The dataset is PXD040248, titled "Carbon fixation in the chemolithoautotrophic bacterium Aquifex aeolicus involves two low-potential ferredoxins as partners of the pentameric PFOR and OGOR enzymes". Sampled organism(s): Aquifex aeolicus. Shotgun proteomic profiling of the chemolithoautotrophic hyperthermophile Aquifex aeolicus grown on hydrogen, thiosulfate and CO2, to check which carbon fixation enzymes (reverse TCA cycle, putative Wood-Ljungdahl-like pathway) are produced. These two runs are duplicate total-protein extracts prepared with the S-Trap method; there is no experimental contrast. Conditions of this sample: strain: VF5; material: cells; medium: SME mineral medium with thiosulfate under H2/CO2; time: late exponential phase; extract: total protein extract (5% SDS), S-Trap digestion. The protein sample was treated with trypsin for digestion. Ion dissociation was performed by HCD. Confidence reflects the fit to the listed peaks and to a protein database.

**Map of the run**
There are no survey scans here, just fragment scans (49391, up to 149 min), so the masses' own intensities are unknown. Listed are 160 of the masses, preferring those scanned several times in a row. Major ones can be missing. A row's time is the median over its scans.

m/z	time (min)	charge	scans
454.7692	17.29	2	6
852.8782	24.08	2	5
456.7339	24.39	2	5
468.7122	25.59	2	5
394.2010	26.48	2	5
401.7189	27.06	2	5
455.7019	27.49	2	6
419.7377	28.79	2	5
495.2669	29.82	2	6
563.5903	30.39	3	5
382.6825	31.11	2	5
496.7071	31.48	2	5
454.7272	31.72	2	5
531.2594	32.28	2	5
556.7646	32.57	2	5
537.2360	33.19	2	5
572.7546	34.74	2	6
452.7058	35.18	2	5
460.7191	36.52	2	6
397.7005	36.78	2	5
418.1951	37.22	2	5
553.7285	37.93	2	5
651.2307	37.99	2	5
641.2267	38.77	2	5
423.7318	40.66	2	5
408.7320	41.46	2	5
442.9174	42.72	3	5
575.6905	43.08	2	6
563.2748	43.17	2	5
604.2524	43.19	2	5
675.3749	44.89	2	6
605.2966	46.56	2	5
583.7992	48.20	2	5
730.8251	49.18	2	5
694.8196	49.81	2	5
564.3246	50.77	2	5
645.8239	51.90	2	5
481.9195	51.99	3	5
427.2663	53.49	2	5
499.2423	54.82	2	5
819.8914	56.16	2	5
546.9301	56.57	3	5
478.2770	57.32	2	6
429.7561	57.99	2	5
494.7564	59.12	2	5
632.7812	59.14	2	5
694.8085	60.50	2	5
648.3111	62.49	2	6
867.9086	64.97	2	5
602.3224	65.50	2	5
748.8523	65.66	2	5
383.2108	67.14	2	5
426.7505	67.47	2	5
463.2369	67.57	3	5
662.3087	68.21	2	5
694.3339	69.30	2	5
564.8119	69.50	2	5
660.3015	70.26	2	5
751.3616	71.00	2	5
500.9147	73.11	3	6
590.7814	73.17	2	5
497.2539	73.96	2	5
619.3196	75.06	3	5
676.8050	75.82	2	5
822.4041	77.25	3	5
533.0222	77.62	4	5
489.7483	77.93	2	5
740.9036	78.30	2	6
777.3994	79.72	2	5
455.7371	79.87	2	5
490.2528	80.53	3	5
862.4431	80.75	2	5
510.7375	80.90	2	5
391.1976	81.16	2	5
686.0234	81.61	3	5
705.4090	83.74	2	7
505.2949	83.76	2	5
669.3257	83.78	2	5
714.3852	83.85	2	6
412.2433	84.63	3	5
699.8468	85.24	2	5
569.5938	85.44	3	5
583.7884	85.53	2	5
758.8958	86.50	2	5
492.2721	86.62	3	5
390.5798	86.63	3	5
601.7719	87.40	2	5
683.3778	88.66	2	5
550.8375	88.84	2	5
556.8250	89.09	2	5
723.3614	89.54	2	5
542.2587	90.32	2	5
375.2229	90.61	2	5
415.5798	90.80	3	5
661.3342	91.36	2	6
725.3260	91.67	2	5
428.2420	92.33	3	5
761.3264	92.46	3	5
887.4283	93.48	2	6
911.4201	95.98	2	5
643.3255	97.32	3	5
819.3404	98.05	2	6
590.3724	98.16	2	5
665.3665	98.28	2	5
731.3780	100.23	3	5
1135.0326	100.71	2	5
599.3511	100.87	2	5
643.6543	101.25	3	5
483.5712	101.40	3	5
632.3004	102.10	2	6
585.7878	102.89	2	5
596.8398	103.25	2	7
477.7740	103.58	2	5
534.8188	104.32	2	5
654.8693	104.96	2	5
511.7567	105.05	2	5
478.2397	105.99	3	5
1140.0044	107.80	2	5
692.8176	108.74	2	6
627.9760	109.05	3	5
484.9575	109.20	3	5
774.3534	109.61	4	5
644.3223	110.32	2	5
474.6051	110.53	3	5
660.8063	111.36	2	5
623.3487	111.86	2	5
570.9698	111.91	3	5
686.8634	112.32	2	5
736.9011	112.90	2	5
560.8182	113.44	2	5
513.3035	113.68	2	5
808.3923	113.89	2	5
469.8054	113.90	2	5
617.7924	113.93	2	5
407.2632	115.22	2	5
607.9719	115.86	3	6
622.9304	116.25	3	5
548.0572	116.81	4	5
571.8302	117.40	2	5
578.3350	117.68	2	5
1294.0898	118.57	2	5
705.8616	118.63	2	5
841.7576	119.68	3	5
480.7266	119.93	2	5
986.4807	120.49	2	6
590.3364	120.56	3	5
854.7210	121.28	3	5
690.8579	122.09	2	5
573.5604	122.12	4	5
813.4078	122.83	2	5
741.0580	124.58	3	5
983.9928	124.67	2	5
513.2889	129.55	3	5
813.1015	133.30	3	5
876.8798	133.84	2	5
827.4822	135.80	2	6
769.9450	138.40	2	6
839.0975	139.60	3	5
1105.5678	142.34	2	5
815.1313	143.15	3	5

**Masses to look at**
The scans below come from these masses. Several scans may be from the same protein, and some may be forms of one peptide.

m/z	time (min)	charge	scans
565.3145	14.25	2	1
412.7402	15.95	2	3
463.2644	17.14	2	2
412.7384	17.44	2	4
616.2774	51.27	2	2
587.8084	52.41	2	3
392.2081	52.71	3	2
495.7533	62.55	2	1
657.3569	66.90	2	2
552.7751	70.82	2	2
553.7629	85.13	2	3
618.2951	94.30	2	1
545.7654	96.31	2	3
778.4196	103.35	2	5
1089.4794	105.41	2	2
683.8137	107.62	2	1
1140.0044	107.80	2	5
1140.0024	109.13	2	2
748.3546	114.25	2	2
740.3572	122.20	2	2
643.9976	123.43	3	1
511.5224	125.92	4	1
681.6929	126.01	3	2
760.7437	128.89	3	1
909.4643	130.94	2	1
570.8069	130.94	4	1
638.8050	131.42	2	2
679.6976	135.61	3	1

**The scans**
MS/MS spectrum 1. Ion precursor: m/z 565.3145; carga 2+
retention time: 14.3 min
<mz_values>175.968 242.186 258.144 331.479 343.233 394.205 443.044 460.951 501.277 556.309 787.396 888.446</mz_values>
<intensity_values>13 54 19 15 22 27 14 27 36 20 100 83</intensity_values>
Sequence: IKTPEEERK
Match probability: 90%
From: Phosphoenolpyruvate synthase (ppsA, O67899)
Fragment ions:
m/z 242.186: b2+
m/z 343.233: b3+
m/z 394.205: y6++
m/z 556.309: precursor-H2O++
m/z 787.396: y6+
m/z 888.446: y7+

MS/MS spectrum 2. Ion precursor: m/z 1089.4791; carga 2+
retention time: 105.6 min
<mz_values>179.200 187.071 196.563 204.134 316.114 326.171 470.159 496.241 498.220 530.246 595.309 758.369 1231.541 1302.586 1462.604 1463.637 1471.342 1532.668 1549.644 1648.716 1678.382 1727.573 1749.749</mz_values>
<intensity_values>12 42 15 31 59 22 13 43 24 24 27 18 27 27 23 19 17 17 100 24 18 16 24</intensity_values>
Sequence: GEEITVSC(cam)AEGETGYVYEGK
Match probability: 99%
From: Phosphoenolpyruvate synthase (ppsA, O67899)
Fragment ions:
m/z 187.071: b2+
m/z 204.134: y2+
m/z 316.114: b3+
m/z 496.241: y4+
m/z 530.246: b5+
m/z 595.309: y5+
m/z 758.369: y6+
m/z 1231.541: y11+
m/z 1302.586: y12+
m/z 1462.604: y13+
m/z 1549.644: y14+
m/z 1648.716: y15+
m/z 1749.749: y16+

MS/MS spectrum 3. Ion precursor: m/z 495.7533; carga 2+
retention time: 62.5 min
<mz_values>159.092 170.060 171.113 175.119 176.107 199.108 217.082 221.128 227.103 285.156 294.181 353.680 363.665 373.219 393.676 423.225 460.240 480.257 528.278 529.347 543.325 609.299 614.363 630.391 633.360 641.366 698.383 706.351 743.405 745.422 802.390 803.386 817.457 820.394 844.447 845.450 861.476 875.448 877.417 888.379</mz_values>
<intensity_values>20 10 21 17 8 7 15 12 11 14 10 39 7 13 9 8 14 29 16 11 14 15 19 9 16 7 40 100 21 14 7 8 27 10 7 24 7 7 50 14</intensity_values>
Sequence: IGNPESAFR
Match probability: 99%
From: Phosphoenolpyruvate synthase (ppsA, O67899)
Fragment ions:
m/z 171.113: b2+
m/z 175.119: y1+
m/z 199.108: internal PE-CO
m/z 217.082: internal ES
m/z 227.103: internal PE
m/z 285.156: b3+
m/z 353.680: y6++
m/z 480.257: y4+
m/z 609.299: y5+
m/z 706.351: y6+
m/z 802.390: y7-H2O+
m/z 820.394: y7+
m/z 877.417: y8+

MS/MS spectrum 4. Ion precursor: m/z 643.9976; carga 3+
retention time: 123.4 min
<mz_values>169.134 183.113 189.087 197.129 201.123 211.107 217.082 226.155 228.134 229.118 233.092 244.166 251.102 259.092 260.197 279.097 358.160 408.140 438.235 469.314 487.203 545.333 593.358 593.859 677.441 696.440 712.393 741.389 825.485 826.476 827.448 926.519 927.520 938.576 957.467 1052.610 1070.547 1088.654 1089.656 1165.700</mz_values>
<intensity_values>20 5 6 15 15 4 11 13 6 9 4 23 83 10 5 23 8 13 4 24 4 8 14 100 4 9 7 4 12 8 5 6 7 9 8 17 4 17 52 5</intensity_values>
Sequence: DYEVEEINLENIPKPK
Match probability: 99%
From: Phosphoenolpyruvate synthase (ppsA, O67899)
Fragment ions:
m/z 226.155: y2-H2O+
m/z 244.166: y2+
m/z 251.102: a2+
m/z 279.097: b2+
m/z 358.160: internal EVE
m/z 408.140: b3+
m/z 469.314: y4+
m/z 487.203: internal EVEE
m/z 696.440: y6+
m/z 712.393: y12++
m/z 825.485: y7+
m/z 938.576: y8+
m/z 1052.610: y9+
m/z 1165.700: y10+

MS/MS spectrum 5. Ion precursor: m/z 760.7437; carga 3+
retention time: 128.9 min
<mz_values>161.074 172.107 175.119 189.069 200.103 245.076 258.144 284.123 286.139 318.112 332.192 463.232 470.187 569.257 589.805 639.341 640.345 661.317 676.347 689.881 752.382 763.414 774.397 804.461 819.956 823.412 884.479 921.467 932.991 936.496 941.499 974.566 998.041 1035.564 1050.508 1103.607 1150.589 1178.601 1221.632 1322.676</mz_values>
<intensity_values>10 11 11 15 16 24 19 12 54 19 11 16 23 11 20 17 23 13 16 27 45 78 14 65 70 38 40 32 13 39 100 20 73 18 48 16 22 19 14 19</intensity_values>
Sequence: DGILNELFVVQARPETVHSR
Match probability: 90%
From: Phosphoenolpyruvate synthase (ppsA, O67899)
Fragment ions:
m/z 175.119: y1+
m/z 258.144: a3+
m/z 286.139: b3+
m/z 640.345: y11++
m/z 689.881: y12++
m/z 763.414: y13++
m/z 819.956: y14++
m/z 884.479: y15++
m/z 932.991: b17-NH3++
m/z 941.499: b17++
m/z 998.041: y17++
Likely co-fragmented peptide: QATADVLFNVMNAK, charge 2, m/z 761.39; its peaks: b2+ 200.103, y3+ 332.192, y4+ 463.232, y6+ 676.347, y7+ 823.412, y8+ 936.496, y9+ 1035.564, y10+ 1150.589, y11+ 1221.632, y12+ 1322.676

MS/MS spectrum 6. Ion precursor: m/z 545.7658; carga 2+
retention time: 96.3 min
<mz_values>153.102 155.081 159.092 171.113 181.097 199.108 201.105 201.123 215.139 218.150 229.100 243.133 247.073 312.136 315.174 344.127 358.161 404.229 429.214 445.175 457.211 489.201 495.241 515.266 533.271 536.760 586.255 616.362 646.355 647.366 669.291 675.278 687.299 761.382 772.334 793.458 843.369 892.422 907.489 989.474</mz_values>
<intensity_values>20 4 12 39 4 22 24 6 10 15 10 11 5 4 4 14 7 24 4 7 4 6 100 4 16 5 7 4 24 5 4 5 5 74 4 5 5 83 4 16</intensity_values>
Sequence: TPMDIEWAK
Match probability: 99%
From: Phosphoenolpyruvate synthase (ppsA, O67899)
Fragment ions:
m/z 159.092: imm W
m/z 171.113: a2+
m/z 181.097: b2-H2O+
m/z 199.108: b2+
m/z 201.105: internal PM-CO
m/z 201.123: y2-NH3+
m/z 215.139: internal IE-CO
m/z 218.150: y2+
m/z 229.100: internal PM
m/z 243.133: internal IE
m/z 247.073: internal MD
m/z 312.136: b3-H2O+
m/z 344.127: internal PMD
m/z 358.161: internal DIE
m/z 404.229: y3+
m/z 429.214: internal IEW
m/z 445.175: b4+
m/z 457.211: internal PMDI
m/z 489.201: internal MDIE
m/z 495.241: y8++
m/z 515.266: y4-H2O+
m/z 533.271: y4+
m/z 536.760: precursor-H2O++
m/z 586.255: internal PMDIE
m/z 646.355: y5+
m/z 669.291: b6-H2O+
m/z 687.299: b6+
m/z 761.382: y6+
m/z 772.334: internal PMDIEW
m/z 892.422: y7+
m/z 989.474: y8+

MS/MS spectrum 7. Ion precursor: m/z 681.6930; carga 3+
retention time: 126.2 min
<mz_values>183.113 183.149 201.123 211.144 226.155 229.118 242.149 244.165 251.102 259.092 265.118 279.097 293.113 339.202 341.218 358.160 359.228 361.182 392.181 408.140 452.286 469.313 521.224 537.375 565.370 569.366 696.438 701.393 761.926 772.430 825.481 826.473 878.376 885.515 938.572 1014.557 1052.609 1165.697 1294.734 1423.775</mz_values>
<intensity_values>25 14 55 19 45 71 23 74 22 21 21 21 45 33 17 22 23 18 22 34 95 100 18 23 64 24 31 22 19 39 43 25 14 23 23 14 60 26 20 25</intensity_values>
Compared with scan 4, the neutral mass is about 113.09 Da heavier. Shared peaks include scan 4's y2+, y4+, y6+, y7+, y8+, y9+ and y10+. Shifted by that mass: that scan's b2+ to 392.181 (b3+ here), b3+ to 521.224 (b4+ here).
Sequence: IDYEVEEINLENIPKPK
Match probability: 99%
From: Phosphoenolpyruvate synthase (ppsA, O67899)
Fragment ions:
m/z 183.149: internal IP-CO
m/z 201.123: a2+
m/z 211.144: internal IP
m/z 226.155: y2-H2O+
m/z 229.118: b2+
m/z 244.165: y2+
m/z 251.102: internal DY-CO
m/z 259.092: internal EE
m/z 265.118: internal YE-CO
m/z 279.097: internal DY
m/z 293.113: internal YE
m/z 341.218: internal INL
m/z 358.160: internal EVE
m/z 392.181: b3+
m/z 408.140: internal DYE
m/z 452.286: y4-NH3+
m/z 469.313: y4+
m/z 521.224: b4+
m/z 565.370: y5-NH3+
m/z 696.438: y6+
m/z 761.926: y13++
m/z 825.481: y7+
m/z 878.376: b7+
m/z 938.572: y8+
m/z 1052.609: y9+
m/z 1165.697: y10+
m/z 1294.734: y11+
m/z 1423.775: y12+

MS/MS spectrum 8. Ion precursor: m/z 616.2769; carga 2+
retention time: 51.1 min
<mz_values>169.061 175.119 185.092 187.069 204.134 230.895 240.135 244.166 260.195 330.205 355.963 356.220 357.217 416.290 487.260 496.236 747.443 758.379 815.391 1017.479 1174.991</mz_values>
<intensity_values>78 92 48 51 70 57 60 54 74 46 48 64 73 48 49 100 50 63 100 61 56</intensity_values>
Against scan 2, the neutral mass is about 946.40 Da lighter. The peaks in common include that scan's y2+, y4+ and y6+.
Sequence: EGETGYVYEGK
Match probability: 99%
From: Phosphoenolpyruvate synthase (ppsA, O67899)
Fragment ions:
m/z 169.061: b2-H2O+
m/z 187.069: b2+
m/z 204.134: y2+
m/z 496.236: y4+
m/z 758.379: y6+
m/z 815.391: y7+

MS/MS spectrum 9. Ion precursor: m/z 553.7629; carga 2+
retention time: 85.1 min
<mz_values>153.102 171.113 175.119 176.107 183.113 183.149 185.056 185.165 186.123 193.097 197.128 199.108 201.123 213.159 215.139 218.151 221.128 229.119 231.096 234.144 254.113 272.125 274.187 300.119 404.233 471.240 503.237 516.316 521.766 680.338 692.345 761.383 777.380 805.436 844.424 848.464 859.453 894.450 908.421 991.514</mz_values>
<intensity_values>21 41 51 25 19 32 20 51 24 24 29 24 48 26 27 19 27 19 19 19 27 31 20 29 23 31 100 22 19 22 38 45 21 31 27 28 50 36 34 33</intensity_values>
Relative to scan 6, the neutral mass is about 15.99 Da heavier. Shared peaks include scan 6's b2+, y2+, y3+ and y6+. Moved by the same mass, divided by the ion's charge: that scan's y7+ to 908.421, y8++ to 503.237.
Sequence: TPM(ox)DIEWAK
Match probability: 99%
From: Phosphoenolpyruvate synthase (ppsA, O67899)
Fragment ions:
m/z 171.113: a2+
m/z 199.108: b2+
m/z 201.123: y2-NH3+
m/z 218.151: y2+
m/z 404.233: y3+
m/z 471.240: y8-CH4SO++
m/z 503.237: y8++
m/z 521.766: precursor-CH4SO++
m/z 761.383: y6+
m/z 844.424: y7-CH4SO+
m/z 908.421: y7+

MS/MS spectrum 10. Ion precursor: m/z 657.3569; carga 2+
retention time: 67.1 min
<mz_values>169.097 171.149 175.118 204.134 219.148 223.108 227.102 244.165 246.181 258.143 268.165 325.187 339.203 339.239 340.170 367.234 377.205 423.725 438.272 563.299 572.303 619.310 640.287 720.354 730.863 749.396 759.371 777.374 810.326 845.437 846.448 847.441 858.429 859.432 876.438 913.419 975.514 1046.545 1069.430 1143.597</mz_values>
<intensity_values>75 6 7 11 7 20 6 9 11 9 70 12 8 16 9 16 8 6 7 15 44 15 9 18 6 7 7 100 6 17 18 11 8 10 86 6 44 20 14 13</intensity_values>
Sequence: GIPAVVGTGNATEK
Match probability: 99%
From: Phosphoenolpyruvate synthase (ppsA, O67899)
Fragment ions:
m/z 169.097: internal PA
m/z 258.143: y2-H2O+
m/z 268.165: b3+
m/z 339.203: b4+
m/z 367.234: internal PAVV
m/z 377.205: y3+
m/z 438.272: b5+
m/z 563.299: y12-H2O++
m/z 572.303: y12++
m/z 619.310: y6+
m/z 720.354: y7+
m/z 759.371: y8-H2O+
m/z 777.374: y8+
m/z 858.429: y9-H2O+
m/z 876.438: y9+
m/z 975.514: y10+
m/z 1046.545: y11+
m/z 1143.597: y12+

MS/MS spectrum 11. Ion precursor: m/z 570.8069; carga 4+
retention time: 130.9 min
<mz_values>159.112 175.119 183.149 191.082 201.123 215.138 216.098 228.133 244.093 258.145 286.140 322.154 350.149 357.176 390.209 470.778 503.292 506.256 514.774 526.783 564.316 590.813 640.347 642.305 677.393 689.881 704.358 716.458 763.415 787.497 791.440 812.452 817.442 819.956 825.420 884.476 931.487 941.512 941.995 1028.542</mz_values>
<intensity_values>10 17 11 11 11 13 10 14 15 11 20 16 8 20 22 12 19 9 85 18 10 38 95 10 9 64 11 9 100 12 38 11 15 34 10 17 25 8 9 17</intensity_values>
The same neutral mass as scan 5, in a different charge state, but 2 min later. Recurring here: scan 5's b3+, b17++, y1+, y11++, y12++, y13++, y14++ and y15++.
Sequence: DGILNELFVVQARPETVHSR
Match probability: 99%
From: Phosphoenolpyruvate synthase (ppsA, O67899)
Fragment ions:
m/z 175.119: y1+
m/z 201.123: internal TV
m/z 216.098: internal NE-CO
m/z 228.133: internal LN
m/z 244.093: internal NE
m/z 258.145: a3+
m/z 286.140: b3+
m/z 357.176: internal LNE
m/z 526.783: y9++
m/z 590.813: y10++
m/z 640.347: y11++
m/z 642.305: b6+
m/z 689.881: y12++
m/z 763.415: y13++
m/z 819.956: y14++
m/z 825.420: y7+
m/z 884.476: y15++
m/z 941.512: b17++

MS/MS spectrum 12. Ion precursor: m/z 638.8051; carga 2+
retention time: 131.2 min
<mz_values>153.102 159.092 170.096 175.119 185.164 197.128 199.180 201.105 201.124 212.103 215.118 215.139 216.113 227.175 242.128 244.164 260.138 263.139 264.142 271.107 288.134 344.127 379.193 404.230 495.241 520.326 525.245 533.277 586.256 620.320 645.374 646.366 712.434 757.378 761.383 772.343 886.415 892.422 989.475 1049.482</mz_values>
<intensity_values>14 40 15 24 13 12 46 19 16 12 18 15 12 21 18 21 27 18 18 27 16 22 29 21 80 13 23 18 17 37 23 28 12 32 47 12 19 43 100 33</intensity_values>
Relative to scan 6, the neutral mass is about 186.08 Da heavier. Recurring here: that scan's y3+, y4+, y6+, y7+, y8+ and y8++.
Sequence: WTPMDIEWAK
Match probability: 99%
From: Phosphoenolpyruvate synthase (ppsA, O67899)
Fragment ions:
m/z 159.092: imm W
m/z 201.124: y2-NH3+
m/z 260.138: a2+
m/z 288.134: b2+
m/z 344.127: internal PMD
m/z 404.230: y3+
m/z 495.241: y8++
m/z 533.277: y4+
m/z 586.256: internal PMDIE
m/z 761.383: y6+
m/z 892.422: y7+
m/z 989.475: y8+

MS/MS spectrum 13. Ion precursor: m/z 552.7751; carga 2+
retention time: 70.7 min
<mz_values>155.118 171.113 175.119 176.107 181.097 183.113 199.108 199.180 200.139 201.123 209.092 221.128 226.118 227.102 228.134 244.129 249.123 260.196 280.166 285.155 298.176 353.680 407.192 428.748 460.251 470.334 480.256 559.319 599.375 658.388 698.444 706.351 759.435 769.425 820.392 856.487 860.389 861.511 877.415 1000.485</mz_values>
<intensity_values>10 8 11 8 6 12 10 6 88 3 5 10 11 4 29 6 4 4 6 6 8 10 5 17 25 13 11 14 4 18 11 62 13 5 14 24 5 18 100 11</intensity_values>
Against scan 3, the neutral mass is about 114.04 Da heavier. The peaks in common include scan 3's y1+, y4+, y6+, y6++, y7+ and y8+. Shifted by that mass: scan 3's b2+ to 285.155 (b3+ here).
Sequence: NIGNPESAFR
Match probability: 99%
From: Phosphoenolpyruvate synthase (ppsA, O67899)
Fragment ions:
m/z 171.113: internal IG
m/z 175.119: y1+
m/z 199.108: internal PE-CO
m/z 200.139: a2+
m/z 209.092: internal PE-H2O
m/z 227.102: internal PE
m/z 228.134: b2+
m/z 285.155: b3+
m/z 353.680: y6++
m/z 480.256: y4+
m/z 706.351: y6+
m/z 820.392: y7+
m/z 860.389: y8-NH3+
m/z 877.415: y8+

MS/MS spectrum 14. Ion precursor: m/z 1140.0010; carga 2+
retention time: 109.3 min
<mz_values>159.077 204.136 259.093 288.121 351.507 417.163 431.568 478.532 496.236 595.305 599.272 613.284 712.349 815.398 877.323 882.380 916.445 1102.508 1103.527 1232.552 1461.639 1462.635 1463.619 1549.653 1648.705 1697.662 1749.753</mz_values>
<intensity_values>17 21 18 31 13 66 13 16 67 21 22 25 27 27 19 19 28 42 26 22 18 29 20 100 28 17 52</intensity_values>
Relative to scan 2, the neutral mass is about 101.04 Da heavier. Shared peaks include that scan's y2+, y4+, y5+, y13+, y14+, y15+ and y16+. Moved by the same mass: scan 2's b2+ to 288.121 (b3+ here), b3+ to 417.163 (b4+ here).
Sequence: TGEEITVSC(cam)AEGETGYVYEGK
Match probability: 99%
From: Phosphoenolpyruvate synthase (ppsA, O67899)
Fragment ions:
m/z 159.077: b2+
m/z 204.136: y2+
m/z 259.093: internal EE
m/z 288.121: b3+
m/z 417.163: b4+
m/z 496.236: y4+
m/z 595.305: y5+
m/z 613.284: b6-H2O+
m/z 712.349: b7-H2O+
m/z 815.398: y7+
m/z 916.445: y8+
m/z 1102.508: y10+
m/z 1462.635: y13+
m/z 1549.653: y14+
m/z 1648.705: y15+
m/z 1749.753: y16+

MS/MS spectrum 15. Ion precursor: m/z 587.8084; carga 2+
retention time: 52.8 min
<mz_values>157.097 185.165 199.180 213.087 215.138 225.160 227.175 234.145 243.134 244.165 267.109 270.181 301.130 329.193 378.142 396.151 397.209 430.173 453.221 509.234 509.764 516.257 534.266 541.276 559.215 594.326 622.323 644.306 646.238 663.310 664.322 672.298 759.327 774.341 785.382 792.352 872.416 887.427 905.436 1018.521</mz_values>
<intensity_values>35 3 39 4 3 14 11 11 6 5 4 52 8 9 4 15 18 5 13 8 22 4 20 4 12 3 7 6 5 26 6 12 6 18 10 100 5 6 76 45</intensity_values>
Sequence: GVLIEEHYSK
Match probability: 99%
From: Phosphoenolpyruvate synthase (ppsA, O67899)
Fragment ions:
m/z 157.097: b2+
m/z 199.180: internal LI-CO
m/z 215.138: internal IE-CO
m/z 227.175: internal LI
m/z 234.145: y2+
m/z 243.134: internal IE
m/z 267.109: internal EH
m/z 270.181: b3+
m/z 301.130: internal HY
m/z 378.142: internal EEH-H2O
m/z 396.151: internal EEH
m/z 397.209: y3+
m/z 430.173: internal EHY
m/z 453.221: y7++
m/z 509.234: internal IEEH
m/z 509.764: y8++
m/z 516.257: y4-H2O+
m/z 534.266: y4+
m/z 559.215: internal EEHY
m/z 663.310: y5+
m/z 774.341: y6-H2O+
m/z 792.352: y6+
m/z 887.427: y7-H2O+
m/z 905.436: y7+
m/z 1018.521: y8+

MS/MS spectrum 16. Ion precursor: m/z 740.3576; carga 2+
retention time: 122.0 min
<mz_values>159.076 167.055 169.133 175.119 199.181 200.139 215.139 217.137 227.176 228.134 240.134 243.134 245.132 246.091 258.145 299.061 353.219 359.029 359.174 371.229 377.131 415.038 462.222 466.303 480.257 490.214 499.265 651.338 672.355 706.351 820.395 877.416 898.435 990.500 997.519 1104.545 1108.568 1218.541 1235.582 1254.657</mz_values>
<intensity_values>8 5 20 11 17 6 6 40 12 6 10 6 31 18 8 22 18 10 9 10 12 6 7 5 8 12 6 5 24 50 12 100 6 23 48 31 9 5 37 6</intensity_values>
Against scan 13, this peptide measures about 375.17 Da heavier. Recurring here: that scan's y1+, y4+, y6+, y7+ and y8+.
Sequence: IMMNIGNPESAFR
Match probability: 99%
From: Phosphoenolpyruvate synthase (ppsA, O67899)
Fragment ions:
m/z 159.076: internal SA
m/z 175.119: y1+
m/z 200.139: internal NI-CO
m/z 217.137: a2+
m/z 228.134: internal NI
m/z 245.132: b2+
m/z 246.091: internal MN
m/z 359.174: internal MNI
m/z 377.131: internal MMN
m/z 462.222: a4+
m/z 480.257: y4+
m/z 490.214: b4+
m/z 706.351: y6+
m/z 820.395: y7+
m/z 877.416: y8+
m/z 990.500: y9+
m/z 1104.545: y10+
m/z 1235.582: y11+
Likely co-fragmented peptide: ILGSIPIDPEVAEK, charge 2, m/z 740.92; its peaks: b2+ 227.176, b4+ 371.229, y6+ 672.355, y9+ 997.519, y12+ 1254.657

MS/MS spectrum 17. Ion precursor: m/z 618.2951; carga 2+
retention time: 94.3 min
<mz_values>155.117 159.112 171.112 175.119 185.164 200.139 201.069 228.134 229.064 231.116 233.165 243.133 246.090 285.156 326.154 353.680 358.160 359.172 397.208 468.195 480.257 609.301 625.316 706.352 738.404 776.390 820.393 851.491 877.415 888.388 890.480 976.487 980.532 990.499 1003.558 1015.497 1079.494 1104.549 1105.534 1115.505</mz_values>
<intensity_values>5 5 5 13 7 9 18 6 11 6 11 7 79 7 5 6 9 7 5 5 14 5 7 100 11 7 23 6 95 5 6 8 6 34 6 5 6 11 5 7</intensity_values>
Compared with scan 13, this peptide measures about 131.04 Da heavier. Shared peaks include scan 13's y1+, y4+, y6+, y6++, y7+ and y8+. Moved by the same mass: scan 13's b2+ to 359.172 (b3+ here).
Sequence: MNIGNPESAFR
Match probability: 99%
From: Phosphoenolpyruvate synthase (ppsA, O67899)
Fragment ions:
m/z 171.112: internal IG
m/z 175.119: y1+
m/z 200.139: internal NI-CO
m/z 228.134: internal NI
m/z 229.064: b2-NH3+
m/z 246.090: b2+
m/z 285.156: internal NIG
m/z 353.680: y6++
m/z 359.172: b3+
m/z 480.257: y4+
m/z 609.301: y5+
m/z 706.352: y6+
m/z 820.393: y7+
m/z 877.415: y8+
m/z 990.499: y9+
m/z 1104.549: y10+

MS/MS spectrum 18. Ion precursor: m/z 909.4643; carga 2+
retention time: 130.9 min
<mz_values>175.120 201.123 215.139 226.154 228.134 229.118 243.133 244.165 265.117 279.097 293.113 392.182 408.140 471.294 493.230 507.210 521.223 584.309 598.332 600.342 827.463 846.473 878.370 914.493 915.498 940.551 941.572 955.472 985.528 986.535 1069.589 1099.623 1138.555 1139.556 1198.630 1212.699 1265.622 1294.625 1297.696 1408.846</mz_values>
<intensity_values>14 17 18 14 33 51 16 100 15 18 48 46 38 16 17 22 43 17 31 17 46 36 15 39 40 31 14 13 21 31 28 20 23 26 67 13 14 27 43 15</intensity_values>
Compared with scan 7, this peptide measures about 225.14 Da lighter. Shared peaks include scan 7's b2+, b3+, b4+, b7+ and y2+. Moved by the same mass: scan 7's y6+ to 471.294 (y4+ here), y7+ to 600.342 (y5+ here), y9+ to 827.463 (y7+ here), y10+ to 940.551 (y8+ here), y11+ to 1069.589 (y9+ here).
Sequence: IDYEVEEINLENIPK
Match probability: 99%
From: Phosphoenolpyruvate synthase (ppsA, O67899)
Fragment ions:
m/z 201.123: a2+
m/z 215.139: internal EI-CO
m/z 226.154: y2-H2O+
m/z 228.134: internal IN
m/z 229.118: b2+
m/z 243.133: internal EI
m/z 244.165: y2+
m/z 265.117: internal YE-CO
m/z 279.097: internal DY
m/z 293.113: internal YE
m/z 392.182: b3+
m/z 408.140: internal DYE
m/z 471.294: y4+
m/z 493.230: a4+
m/z 507.210: internal DYEV
m/z 521.223: b4+
m/z 600.342: y5+
m/z 827.463: y7+
m/z 878.370: b7+
m/z 940.551: y8+
m/z 1069.589: y9+
m/z 1198.630: y10+
m/z 1297.696: y11+

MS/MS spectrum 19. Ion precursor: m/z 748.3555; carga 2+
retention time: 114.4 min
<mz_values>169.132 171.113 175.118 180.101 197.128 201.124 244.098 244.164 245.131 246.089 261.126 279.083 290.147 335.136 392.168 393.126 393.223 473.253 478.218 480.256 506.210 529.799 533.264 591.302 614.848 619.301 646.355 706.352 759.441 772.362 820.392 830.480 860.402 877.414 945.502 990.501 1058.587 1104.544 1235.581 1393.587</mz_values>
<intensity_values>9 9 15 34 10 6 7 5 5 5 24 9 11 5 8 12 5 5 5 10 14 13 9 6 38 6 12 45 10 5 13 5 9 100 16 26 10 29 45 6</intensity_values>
Compared with scan 16, this peptide measures about 16.00 Da heavier. Recurring here: scan 16's y1+, y4+, y6+, y7+, y8+, y9+, y10+ and y11+. Moved by the same mass: that scan's b2+ to 261.126, b4+ to 506.210.
Sequence: IM(ox)MNIGNPESAFR
Match probability: 99%
From: Phosphoenolpyruvate synthase (ppsA, O67899)
Fragment ions:
m/z 171.113: internal IG
m/z 175.118: y1+
m/z 197.128: b2-CH4SO+
m/z 246.089: internal MN
m/z 261.126: b2+
m/z 279.083: internal M(ox)M
m/z 392.168: b3+
m/z 393.126: internal M(ox)MN
m/z 393.223: y3+
m/z 478.218: a4+
m/z 480.256: y4+
m/z 506.210: b4+
m/z 706.352: y6+
m/z 820.392: y7+
m/z 877.414: y8+
m/z 990.501: y9+
m/z 1104.544: y10+
m/z 1235.581: y11+

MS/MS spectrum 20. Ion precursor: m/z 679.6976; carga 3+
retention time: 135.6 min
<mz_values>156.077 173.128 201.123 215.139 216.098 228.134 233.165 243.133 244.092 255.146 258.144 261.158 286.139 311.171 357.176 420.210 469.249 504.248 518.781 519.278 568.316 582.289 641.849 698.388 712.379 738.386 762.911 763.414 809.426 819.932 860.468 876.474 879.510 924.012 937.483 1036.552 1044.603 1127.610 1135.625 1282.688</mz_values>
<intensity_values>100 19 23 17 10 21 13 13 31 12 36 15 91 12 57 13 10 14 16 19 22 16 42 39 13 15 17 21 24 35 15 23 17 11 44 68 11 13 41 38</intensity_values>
Against scan 11, the neutral mass is about 243.13 Da lighter. The peaks in common include that scan's b3+. Moved by the same mass, divided by the ion's charge: scan 11's y7+ to 582.289 (y5+ here), y10++ to 469.249 (y8++ here), y11++ to 518.781 (y9++ here), y12++ to 568.316 (y10++ here), y13++ to 641.849 (y11++ here).
Sequence: DGILNELFVVQARPETVH
Match probability: 99%
From: Phosphoenolpyruvate synthase (ppsA, O67899)
Fragment ions:
m/z 156.077: y1+
m/z 173.128: internal TV-CO
m/z 201.123: internal TV
m/z 215.139: internal EL-CO
m/z 216.098: internal NE-CO
m/z 228.134: internal LN
m/z 233.165: internal LF-CO
m/z 243.133: internal EL
m/z 244.092: internal NE
m/z 255.146: y2+
m/z 258.144: a3+
m/z 261.158: internal LF
m/z 286.139: b3+
m/z 357.176: internal LNE
m/z 469.249: y8++
m/z 504.248: internal NELF
m/z 518.781: y9++
m/z 519.278: y9++ 13C
m/z 568.316: y10++
m/z 582.289: y5+
m/z 641.849: y11++
m/z 698.388: y12++
m/z 738.386: y6+
m/z 762.911: y13++
m/z 763.414: y13++ 13C
m/z 809.426: y7+
m/z 819.932: y14++
m/z 876.474: y15++
m/z 924.012: y16-H2O++
m/z 937.483: y8+
m/z 1036.552: y9+
m/z 1135.625: y10+
m/z 1282.688: y11+

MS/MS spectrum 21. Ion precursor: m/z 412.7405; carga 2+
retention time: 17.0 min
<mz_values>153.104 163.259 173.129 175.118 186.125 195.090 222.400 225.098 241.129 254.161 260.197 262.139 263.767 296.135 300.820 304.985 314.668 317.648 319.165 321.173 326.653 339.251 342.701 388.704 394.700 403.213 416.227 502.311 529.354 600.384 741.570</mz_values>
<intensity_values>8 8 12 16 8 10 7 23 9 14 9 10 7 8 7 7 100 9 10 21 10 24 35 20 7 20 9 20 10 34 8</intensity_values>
Sequence: unassigned

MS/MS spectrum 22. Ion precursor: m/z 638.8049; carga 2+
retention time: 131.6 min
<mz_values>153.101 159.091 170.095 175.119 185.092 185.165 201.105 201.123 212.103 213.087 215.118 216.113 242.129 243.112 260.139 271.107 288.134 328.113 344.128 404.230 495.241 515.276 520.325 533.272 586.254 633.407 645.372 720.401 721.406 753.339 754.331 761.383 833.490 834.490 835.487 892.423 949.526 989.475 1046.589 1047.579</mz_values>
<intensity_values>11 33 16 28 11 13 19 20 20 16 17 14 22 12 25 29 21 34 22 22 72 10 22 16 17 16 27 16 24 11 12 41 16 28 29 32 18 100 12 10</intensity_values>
The same precursor as scan 12 and at about the same time. Recurring here: that scan's b2+, y3+, y4+, y6+, y7+, y8+ and y8++.
Sequence: WTPMDIEWAK
Match probability: 99%
From: Phosphoenolpyruvate synthase (ppsA, O67899)
Fragment ions:
m/z 159.091: imm W
m/z 201.123: y2-NH3+
m/z 260.139: a2+
m/z 288.134: b2+
m/z 344.128: internal PMD
m/z 404.230: y3+
m/z 495.241: y8++
m/z 533.272: y4+
m/z 586.254: internal PMDIE
m/z 761.383: y6+
m/z 892.423: y7+
m/z 989.475: y8+

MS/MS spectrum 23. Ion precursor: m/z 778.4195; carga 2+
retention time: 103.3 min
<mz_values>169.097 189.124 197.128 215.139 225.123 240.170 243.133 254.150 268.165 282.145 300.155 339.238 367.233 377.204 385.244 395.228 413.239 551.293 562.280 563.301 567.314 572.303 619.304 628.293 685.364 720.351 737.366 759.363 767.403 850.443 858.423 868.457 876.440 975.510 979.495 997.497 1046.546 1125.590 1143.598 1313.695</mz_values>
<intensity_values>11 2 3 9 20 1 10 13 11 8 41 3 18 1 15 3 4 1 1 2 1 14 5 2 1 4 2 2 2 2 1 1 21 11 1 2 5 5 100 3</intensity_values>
Relative to scan 10, the neutral mass is about 242.13 Da heavier. Shared peaks include scan 10's y3+, y6+, y7+, y9+, y10+, y11+, y12+ and y12++.
Sequence: ELGIPAVVGTGNATEK
Match probability: 99%
From: Phosphoenolpyruvate synthase (ppsA, O67899)
Fragment ions:
m/z 169.097: internal PA
m/z 215.139: a2+
m/z 225.123: b2-H2O+
m/z 243.133: b2+
m/z 268.165: internal GIP
m/z 282.145: b3-H2O+
m/z 300.155: b3+
m/z 367.233: internal PAVV
m/z 377.204: y3+
m/z 385.244: a4+
m/z 395.228: b4-H2O+
m/z 413.239: b4+
m/z 562.280: y5+
m/z 563.301: y12-H2O++
m/z 572.303: y12++
m/z 619.304: y6+
m/z 720.351: y7+
m/z 759.363: y8-H2O+
m/z 858.423: y9-H2O+
m/z 876.440: y9+
m/z 975.510: y10+
m/z 1046.546: y11+
m/z 1125.590: y12-H2O+
m/z 1143.598: y12+
m/z 1313.695: y14+

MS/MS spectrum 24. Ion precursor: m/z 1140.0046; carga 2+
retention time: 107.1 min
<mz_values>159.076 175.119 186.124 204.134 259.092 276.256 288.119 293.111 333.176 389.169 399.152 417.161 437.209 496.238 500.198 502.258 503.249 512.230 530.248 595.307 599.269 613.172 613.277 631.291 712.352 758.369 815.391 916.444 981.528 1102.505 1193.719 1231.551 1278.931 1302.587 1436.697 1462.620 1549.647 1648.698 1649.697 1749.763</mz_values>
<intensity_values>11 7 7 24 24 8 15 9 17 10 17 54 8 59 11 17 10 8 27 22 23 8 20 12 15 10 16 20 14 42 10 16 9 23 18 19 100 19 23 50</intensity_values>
The same precursor as scan 14, but 2 min earlier. Shared peaks include that scan's y5+, y7+, y8+, y10+, y13+, y14+, y15+ and y16+.
Sequence: TGEEITVSC(cam)AEGETGYVYEGK
Match probability: 99%
From: Phosphoenolpyruvate synthase (ppsA, O67899)
Fragment ions:
m/z 159.076: b2+
m/z 186.124: y2-H2O+
m/z 204.134: y2+
m/z 259.092: internal EE
m/z 288.119: b3+
m/z 293.111: internal YE
m/z 333.176: y3+
m/z 389.169: a4+
m/z 399.152: b4-H2O+
m/z 417.161: b4+
m/z 496.238: y4+
m/z 512.230: b5-H2O+
m/z 530.248: b5+
m/z 595.307: y5+
m/z 613.277: b6-H2O+
m/z 631.291: b6+
m/z 712.352: b7-H2O+
m/z 758.369: y6+
m/z 815.391: y7+
m/z 916.444: y8+
m/z 1102.505: y10+
m/z 1231.551: y11+
m/z 1302.587: y12+
m/z 1462.620: y13+
m/z 1549.647: y14+
m/z 1648.698: y15+
m/z 1649.697: y15+ 13C
m/z 1749.763: y16+

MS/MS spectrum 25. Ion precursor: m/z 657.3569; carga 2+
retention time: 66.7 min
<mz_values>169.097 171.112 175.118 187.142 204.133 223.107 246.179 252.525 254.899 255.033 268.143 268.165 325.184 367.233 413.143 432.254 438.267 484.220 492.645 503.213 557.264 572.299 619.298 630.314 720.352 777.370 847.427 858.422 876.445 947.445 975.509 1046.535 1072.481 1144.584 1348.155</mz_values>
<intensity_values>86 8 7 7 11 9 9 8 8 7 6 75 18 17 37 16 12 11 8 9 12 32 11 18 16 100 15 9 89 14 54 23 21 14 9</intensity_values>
The same precursor as scan 10 and at about the same time. Recurring here: that scan's b5+, y6+, y7+, y8+, y9+, y10+, y11+ and y12++.
Sequence: GIPAVVGTGNATEK
Match probability: 99%
From: Phosphoenolpyruvate synthase (ppsA, O67899)
Fragment ions:
m/z 169.097: internal PA
m/z 171.112: b2+
m/z 268.165: b3+
m/z 367.233: internal PAVV
m/z 438.267: b5+
m/z 572.299: y12++
m/z 619.298: y6+
m/z 720.352: y7+
m/z 777.370: y8+
m/z 858.422: y9-H2O+
m/z 876.445: y9+
m/z 975.509: y10+
m/z 1046.535: y11+

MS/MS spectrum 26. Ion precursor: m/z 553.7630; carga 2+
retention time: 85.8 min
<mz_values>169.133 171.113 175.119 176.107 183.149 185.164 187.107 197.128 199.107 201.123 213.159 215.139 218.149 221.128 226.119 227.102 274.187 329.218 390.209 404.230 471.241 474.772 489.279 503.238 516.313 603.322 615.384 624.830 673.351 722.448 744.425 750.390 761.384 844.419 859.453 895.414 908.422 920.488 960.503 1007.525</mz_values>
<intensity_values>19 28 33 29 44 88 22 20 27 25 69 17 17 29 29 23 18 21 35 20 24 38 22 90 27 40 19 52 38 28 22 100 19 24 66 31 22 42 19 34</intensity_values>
Same precursor as scan 9. Recurring here: scan 9's b2+, y2+, y3+, y6+, y7+ and y8++.
Sequence: TPM(ox)DIEWAK
Match probability: 99%
From: Phosphoenolpyruvate synthase (ppsA, O67899)
Fragment ions:
m/z 171.113: a2+
m/z 199.107: b2+
m/z 201.123: y2-NH3+
m/z 218.149: y2+
m/z 404.230: y3+
m/z 471.241: y8-CH4SO++
m/z 503.238: y8++
m/z 761.384: y6+
m/z 844.419: y7-CH4SO+
m/z 908.422: y7+

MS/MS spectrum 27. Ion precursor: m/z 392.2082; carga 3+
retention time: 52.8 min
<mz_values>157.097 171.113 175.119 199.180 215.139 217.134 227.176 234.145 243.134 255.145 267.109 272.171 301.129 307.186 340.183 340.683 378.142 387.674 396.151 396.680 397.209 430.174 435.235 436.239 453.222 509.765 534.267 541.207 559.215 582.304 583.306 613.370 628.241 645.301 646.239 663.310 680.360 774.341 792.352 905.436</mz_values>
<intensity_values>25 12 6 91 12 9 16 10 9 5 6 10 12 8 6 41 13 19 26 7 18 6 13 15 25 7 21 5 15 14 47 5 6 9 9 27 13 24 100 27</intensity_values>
The same neutral mass as scan 15, in a different charge state and at about the same time. Shared peaks include that scan's y2+, y3+, y4+, y5+, y6+, y7+, y7++ and y8++.
Sequence: GVLIEEHYSK
Match probability: 99%
From: Phosphoenolpyruvate synthase (ppsA, O67899)
Fragment ions:
m/z 157.097: b2+
m/z 199.180: internal LI-CO
m/z 215.139: internal IE-CO
m/z 227.176: internal LI
m/z 234.145: y2+
m/z 243.134: internal IE
m/z 267.109: internal EH
m/z 301.129: internal HY
m/z 378.142: internal EEH-H2O
m/z 387.674: y6-H2O++
m/z 396.151: internal EEH
m/z 396.680: y6++
m/z 397.209: y3+
m/z 430.174: internal EHY
m/z 453.222: y7++
m/z 509.765: y8++
m/z 534.267: y4+
m/z 559.215: internal EEHY
m/z 645.301: y5-H2O+
m/z 663.310: y5+
m/z 774.341: y6-H2O+
m/z 792.352: y6+
m/z 905.436: y7+

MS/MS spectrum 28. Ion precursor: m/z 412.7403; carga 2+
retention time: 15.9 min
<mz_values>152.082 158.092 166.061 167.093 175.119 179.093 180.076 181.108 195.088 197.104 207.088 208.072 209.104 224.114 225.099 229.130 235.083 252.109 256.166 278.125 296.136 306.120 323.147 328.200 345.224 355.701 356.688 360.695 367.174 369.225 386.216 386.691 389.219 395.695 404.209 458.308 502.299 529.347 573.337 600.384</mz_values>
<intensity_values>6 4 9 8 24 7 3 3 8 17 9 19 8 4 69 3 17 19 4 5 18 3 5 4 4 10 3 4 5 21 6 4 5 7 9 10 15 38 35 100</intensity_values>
Sequence: SHAAIVAR
Match probability: 99%
From: Phosphoenolpyruvate synthase (ppsA, O67899)
Fragment ions:
m/z 158.092: y1-NH3+
m/z 175.119: y1+
m/z 181.108: internal HA-CO
m/z 197.104: a2+
m/z 207.088: b2-H2O+
m/z 209.104: internal HA
m/z 225.099: b2+
m/z 229.130: y2-NH3+
m/z 256.166: internal AAI
m/z 278.125: b3-H2O+
m/z 296.136: b3+
m/z 328.200: y3-NH3+
m/z 345.224: y3+
m/z 367.174: b4+
m/z 369.225: y7++
m/z 458.308: y4+
m/z 529.347: y5+
m/z 600.384: y6+

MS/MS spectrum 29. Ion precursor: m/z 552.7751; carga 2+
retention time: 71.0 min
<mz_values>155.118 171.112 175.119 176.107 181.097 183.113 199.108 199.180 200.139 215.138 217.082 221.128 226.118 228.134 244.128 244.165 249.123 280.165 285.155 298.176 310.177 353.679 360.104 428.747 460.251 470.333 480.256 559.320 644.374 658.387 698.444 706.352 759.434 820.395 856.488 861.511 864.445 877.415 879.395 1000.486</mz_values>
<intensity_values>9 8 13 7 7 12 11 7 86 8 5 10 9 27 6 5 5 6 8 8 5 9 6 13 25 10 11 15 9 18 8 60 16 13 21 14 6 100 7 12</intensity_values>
The same precursor as scan 13 and at about the same time. Recurring here: that scan's b2+, b3+, y1+, y4+, y6+, y6++, y7+ and y8+.
Sequence: NIGNPESAFR
Match probability: 99%
From: Phosphoenolpyruvate synthase (ppsA, O67899)
Fragment ions:
m/z 171.112: internal IG
m/z 175.119: y1+
m/z 200.139: a2+
m/z 217.082: internal ES
m/z 228.134: b2+
m/z 285.155: b3+
m/z 353.679: y6++
m/z 480.256: y4+
m/z 706.352: y6+
m/z 820.395: y7+
m/z 877.415: y8+

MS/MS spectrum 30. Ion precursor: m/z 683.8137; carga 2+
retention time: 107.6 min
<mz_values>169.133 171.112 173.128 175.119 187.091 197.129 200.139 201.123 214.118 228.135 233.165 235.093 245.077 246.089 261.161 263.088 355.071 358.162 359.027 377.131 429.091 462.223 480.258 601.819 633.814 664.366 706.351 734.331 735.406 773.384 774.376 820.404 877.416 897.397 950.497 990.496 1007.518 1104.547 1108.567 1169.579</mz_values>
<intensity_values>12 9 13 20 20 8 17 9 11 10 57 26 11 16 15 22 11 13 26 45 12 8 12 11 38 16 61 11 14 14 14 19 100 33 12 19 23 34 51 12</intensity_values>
Compared with scan 16, the neutral mass is about 113.09 Da lighter. The peaks in common include that scan's y1+, y4+, y6+, y7+, y8+, y9+ and y10+. Moved by the same mass: that scan's b4+ to 377.131 (b3+ here).
Sequence: MMNIGNPESAFR
Match probability: 99%
From: Phosphoenolpyruvate synthase (ppsA, O67899)
Fragment ions:
m/z 171.112: internal IG
m/z 175.119: y1+
m/z 200.139: internal NI-CO
m/z 228.135: internal NI
m/z 235.093: a2+
m/z 245.077: b2-H2O+
m/z 246.089: internal MN
m/z 263.088: b2+
m/z 377.131: b3+
m/z 480.258: y4+
m/z 706.351: y6+
m/z 820.404: y7+
m/z 877.416: y8+
m/z 990.496: y9+
m/z 1104.547: y10+

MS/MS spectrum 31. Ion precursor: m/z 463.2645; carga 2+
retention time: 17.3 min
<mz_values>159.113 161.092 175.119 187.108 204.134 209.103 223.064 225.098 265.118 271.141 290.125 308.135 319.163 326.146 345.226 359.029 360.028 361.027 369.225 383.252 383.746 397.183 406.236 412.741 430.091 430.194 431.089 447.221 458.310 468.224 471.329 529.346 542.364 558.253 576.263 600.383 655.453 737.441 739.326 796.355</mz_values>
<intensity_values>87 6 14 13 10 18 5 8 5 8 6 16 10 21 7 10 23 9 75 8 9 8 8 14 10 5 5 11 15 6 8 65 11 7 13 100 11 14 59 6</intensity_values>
Relative to scan 28, this peptide measures about 101.05 Da heavier. Recurring here: scan 28's y1+, y3+, y4+, y5+, y6+ and y7++. Moved by the same mass: that scan's b2+ to 326.146 (b3+ here), b3+ to 397.183 (b4+ here), b4+ to 468.224 (b5+ here).
Sequence: TSHAAIVAR
Match probability: 99%
From: Phosphoenolpyruvate synthase (ppsA, O67899)
Fragment ions:
m/z 161.092: a2+
m/z 175.119: y1+
m/z 209.103: internal HA
m/z 225.098: internal SH
m/z 308.135: b3-H2O+
m/z 326.146: b3+
m/z 345.226: y3+
m/z 369.225: y7++
m/z 397.183: b4+
m/z 412.741: y8++
m/z 458.310: y4+
m/z 468.224: b5+
m/z 529.346: y5+
m/z 600.383: y6+
m/z 737.441: y7+

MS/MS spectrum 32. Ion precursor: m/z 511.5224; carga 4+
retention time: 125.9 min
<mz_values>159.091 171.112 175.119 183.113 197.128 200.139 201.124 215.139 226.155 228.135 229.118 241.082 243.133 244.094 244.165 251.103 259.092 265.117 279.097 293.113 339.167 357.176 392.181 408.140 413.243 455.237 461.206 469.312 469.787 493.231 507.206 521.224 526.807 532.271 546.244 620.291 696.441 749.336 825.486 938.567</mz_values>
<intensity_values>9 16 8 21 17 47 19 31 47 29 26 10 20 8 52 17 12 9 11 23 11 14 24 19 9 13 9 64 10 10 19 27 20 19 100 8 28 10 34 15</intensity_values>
Same neutral mass as scan 7, at another charge and at about the same time. The peaks in common include that scan's b2+, b3+, b4+, y2+, y4+, y6+, y7+ and y8+.
Sequence: IDYEVEEINLENIPKPK
Match probability: 99%
From: Phosphoenolpyruvate synthase (ppsA, O67899)
Fragment ions:
m/z 201.124: a2+
m/z 226.155: y2-H2O+
m/z 229.118: b2+
m/z 244.165: y2+
m/z 339.167: internal EIN-H2O
m/z 357.176: internal EIN
m/z 392.181: b3+
m/z 408.140: internal DYE
m/z 413.243: y7++
m/z 469.312: y4+
m/z 469.787: y8++
m/z 493.231: a4+
m/z 507.206: internal DYEV
m/z 521.224: b4+
m/z 526.807: y9++
m/z 620.291: b5+
m/z 696.441: y6+
m/z 749.336: b6+
m/z 825.486: y7+
m/z 938.567: y8+

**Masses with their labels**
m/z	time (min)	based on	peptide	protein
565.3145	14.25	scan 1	IKTPEEERK	ppsA
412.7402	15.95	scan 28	SHAAIVAR	ppsA
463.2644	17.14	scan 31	TSHAAIVAR	ppsA
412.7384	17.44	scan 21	unknown	-
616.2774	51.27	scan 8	EGETGYVYEGK	ppsA
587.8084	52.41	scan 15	GVLIEEHYSK	ppsA
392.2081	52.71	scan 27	GVLIEEHYSK	ppsA
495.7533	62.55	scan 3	IGNPESAFR	ppsA
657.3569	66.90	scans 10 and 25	GIPAVVGTGNATEK	ppsA
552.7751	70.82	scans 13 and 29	NIGNPESAFR	ppsA
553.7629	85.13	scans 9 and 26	TPM(ox)DIEWAK	ppsA
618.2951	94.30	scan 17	MNIGNPESAFR	ppsA
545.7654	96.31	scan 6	TPMDIEWAK	ppsA
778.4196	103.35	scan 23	ELGIPAVVGTGNATEK	ppsA
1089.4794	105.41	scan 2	GEEITVSC(cam)AEGETGYVYEGK	ppsA
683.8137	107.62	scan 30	MMNIGNPESAFR	ppsA
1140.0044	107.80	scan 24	TGEEITVSC(cam)AEGETGYVYEGK	ppsA
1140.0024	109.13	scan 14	TGEEITVSC(cam)AEGETGYVYEGK	ppsA
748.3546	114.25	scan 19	IM(ox)MNIGNPESAFR	ppsA
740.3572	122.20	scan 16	IMMNIGNPESAFR	ppsA
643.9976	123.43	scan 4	DYEVEEINLENIPKPK	ppsA
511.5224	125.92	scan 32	IDYEVEEINLENIPKPK	ppsA
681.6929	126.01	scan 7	IDYEVEEINLENIPKPK	ppsA
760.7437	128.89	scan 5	DGILNELFVVQARPETVHSR	ppsA
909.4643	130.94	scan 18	IDYEVEEINLENIPK	ppsA
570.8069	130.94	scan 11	DGILNELFVVQARPETVHSR	ppsA
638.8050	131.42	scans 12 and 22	WTPMDIEWAK	ppsA
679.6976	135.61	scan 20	DGILNELFVVQARPETVH	ppsA

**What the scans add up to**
- Scans 1, 2, 3, 4, 5, 6, 7, 8, 9, 10, 11, 12, 13, 14, 15, 16, 17, 18, 19, 20, 22, 23, 24, 25, 26, 27, 28, 29, 30, 31 and 32: 21 peptides of Phosphoenolpyruvate synthase (ppsA, O67899). These scans cover residues 305-314, 319-348, 359-367, 431-455, 458-495 and 498-510 of its 856 residues.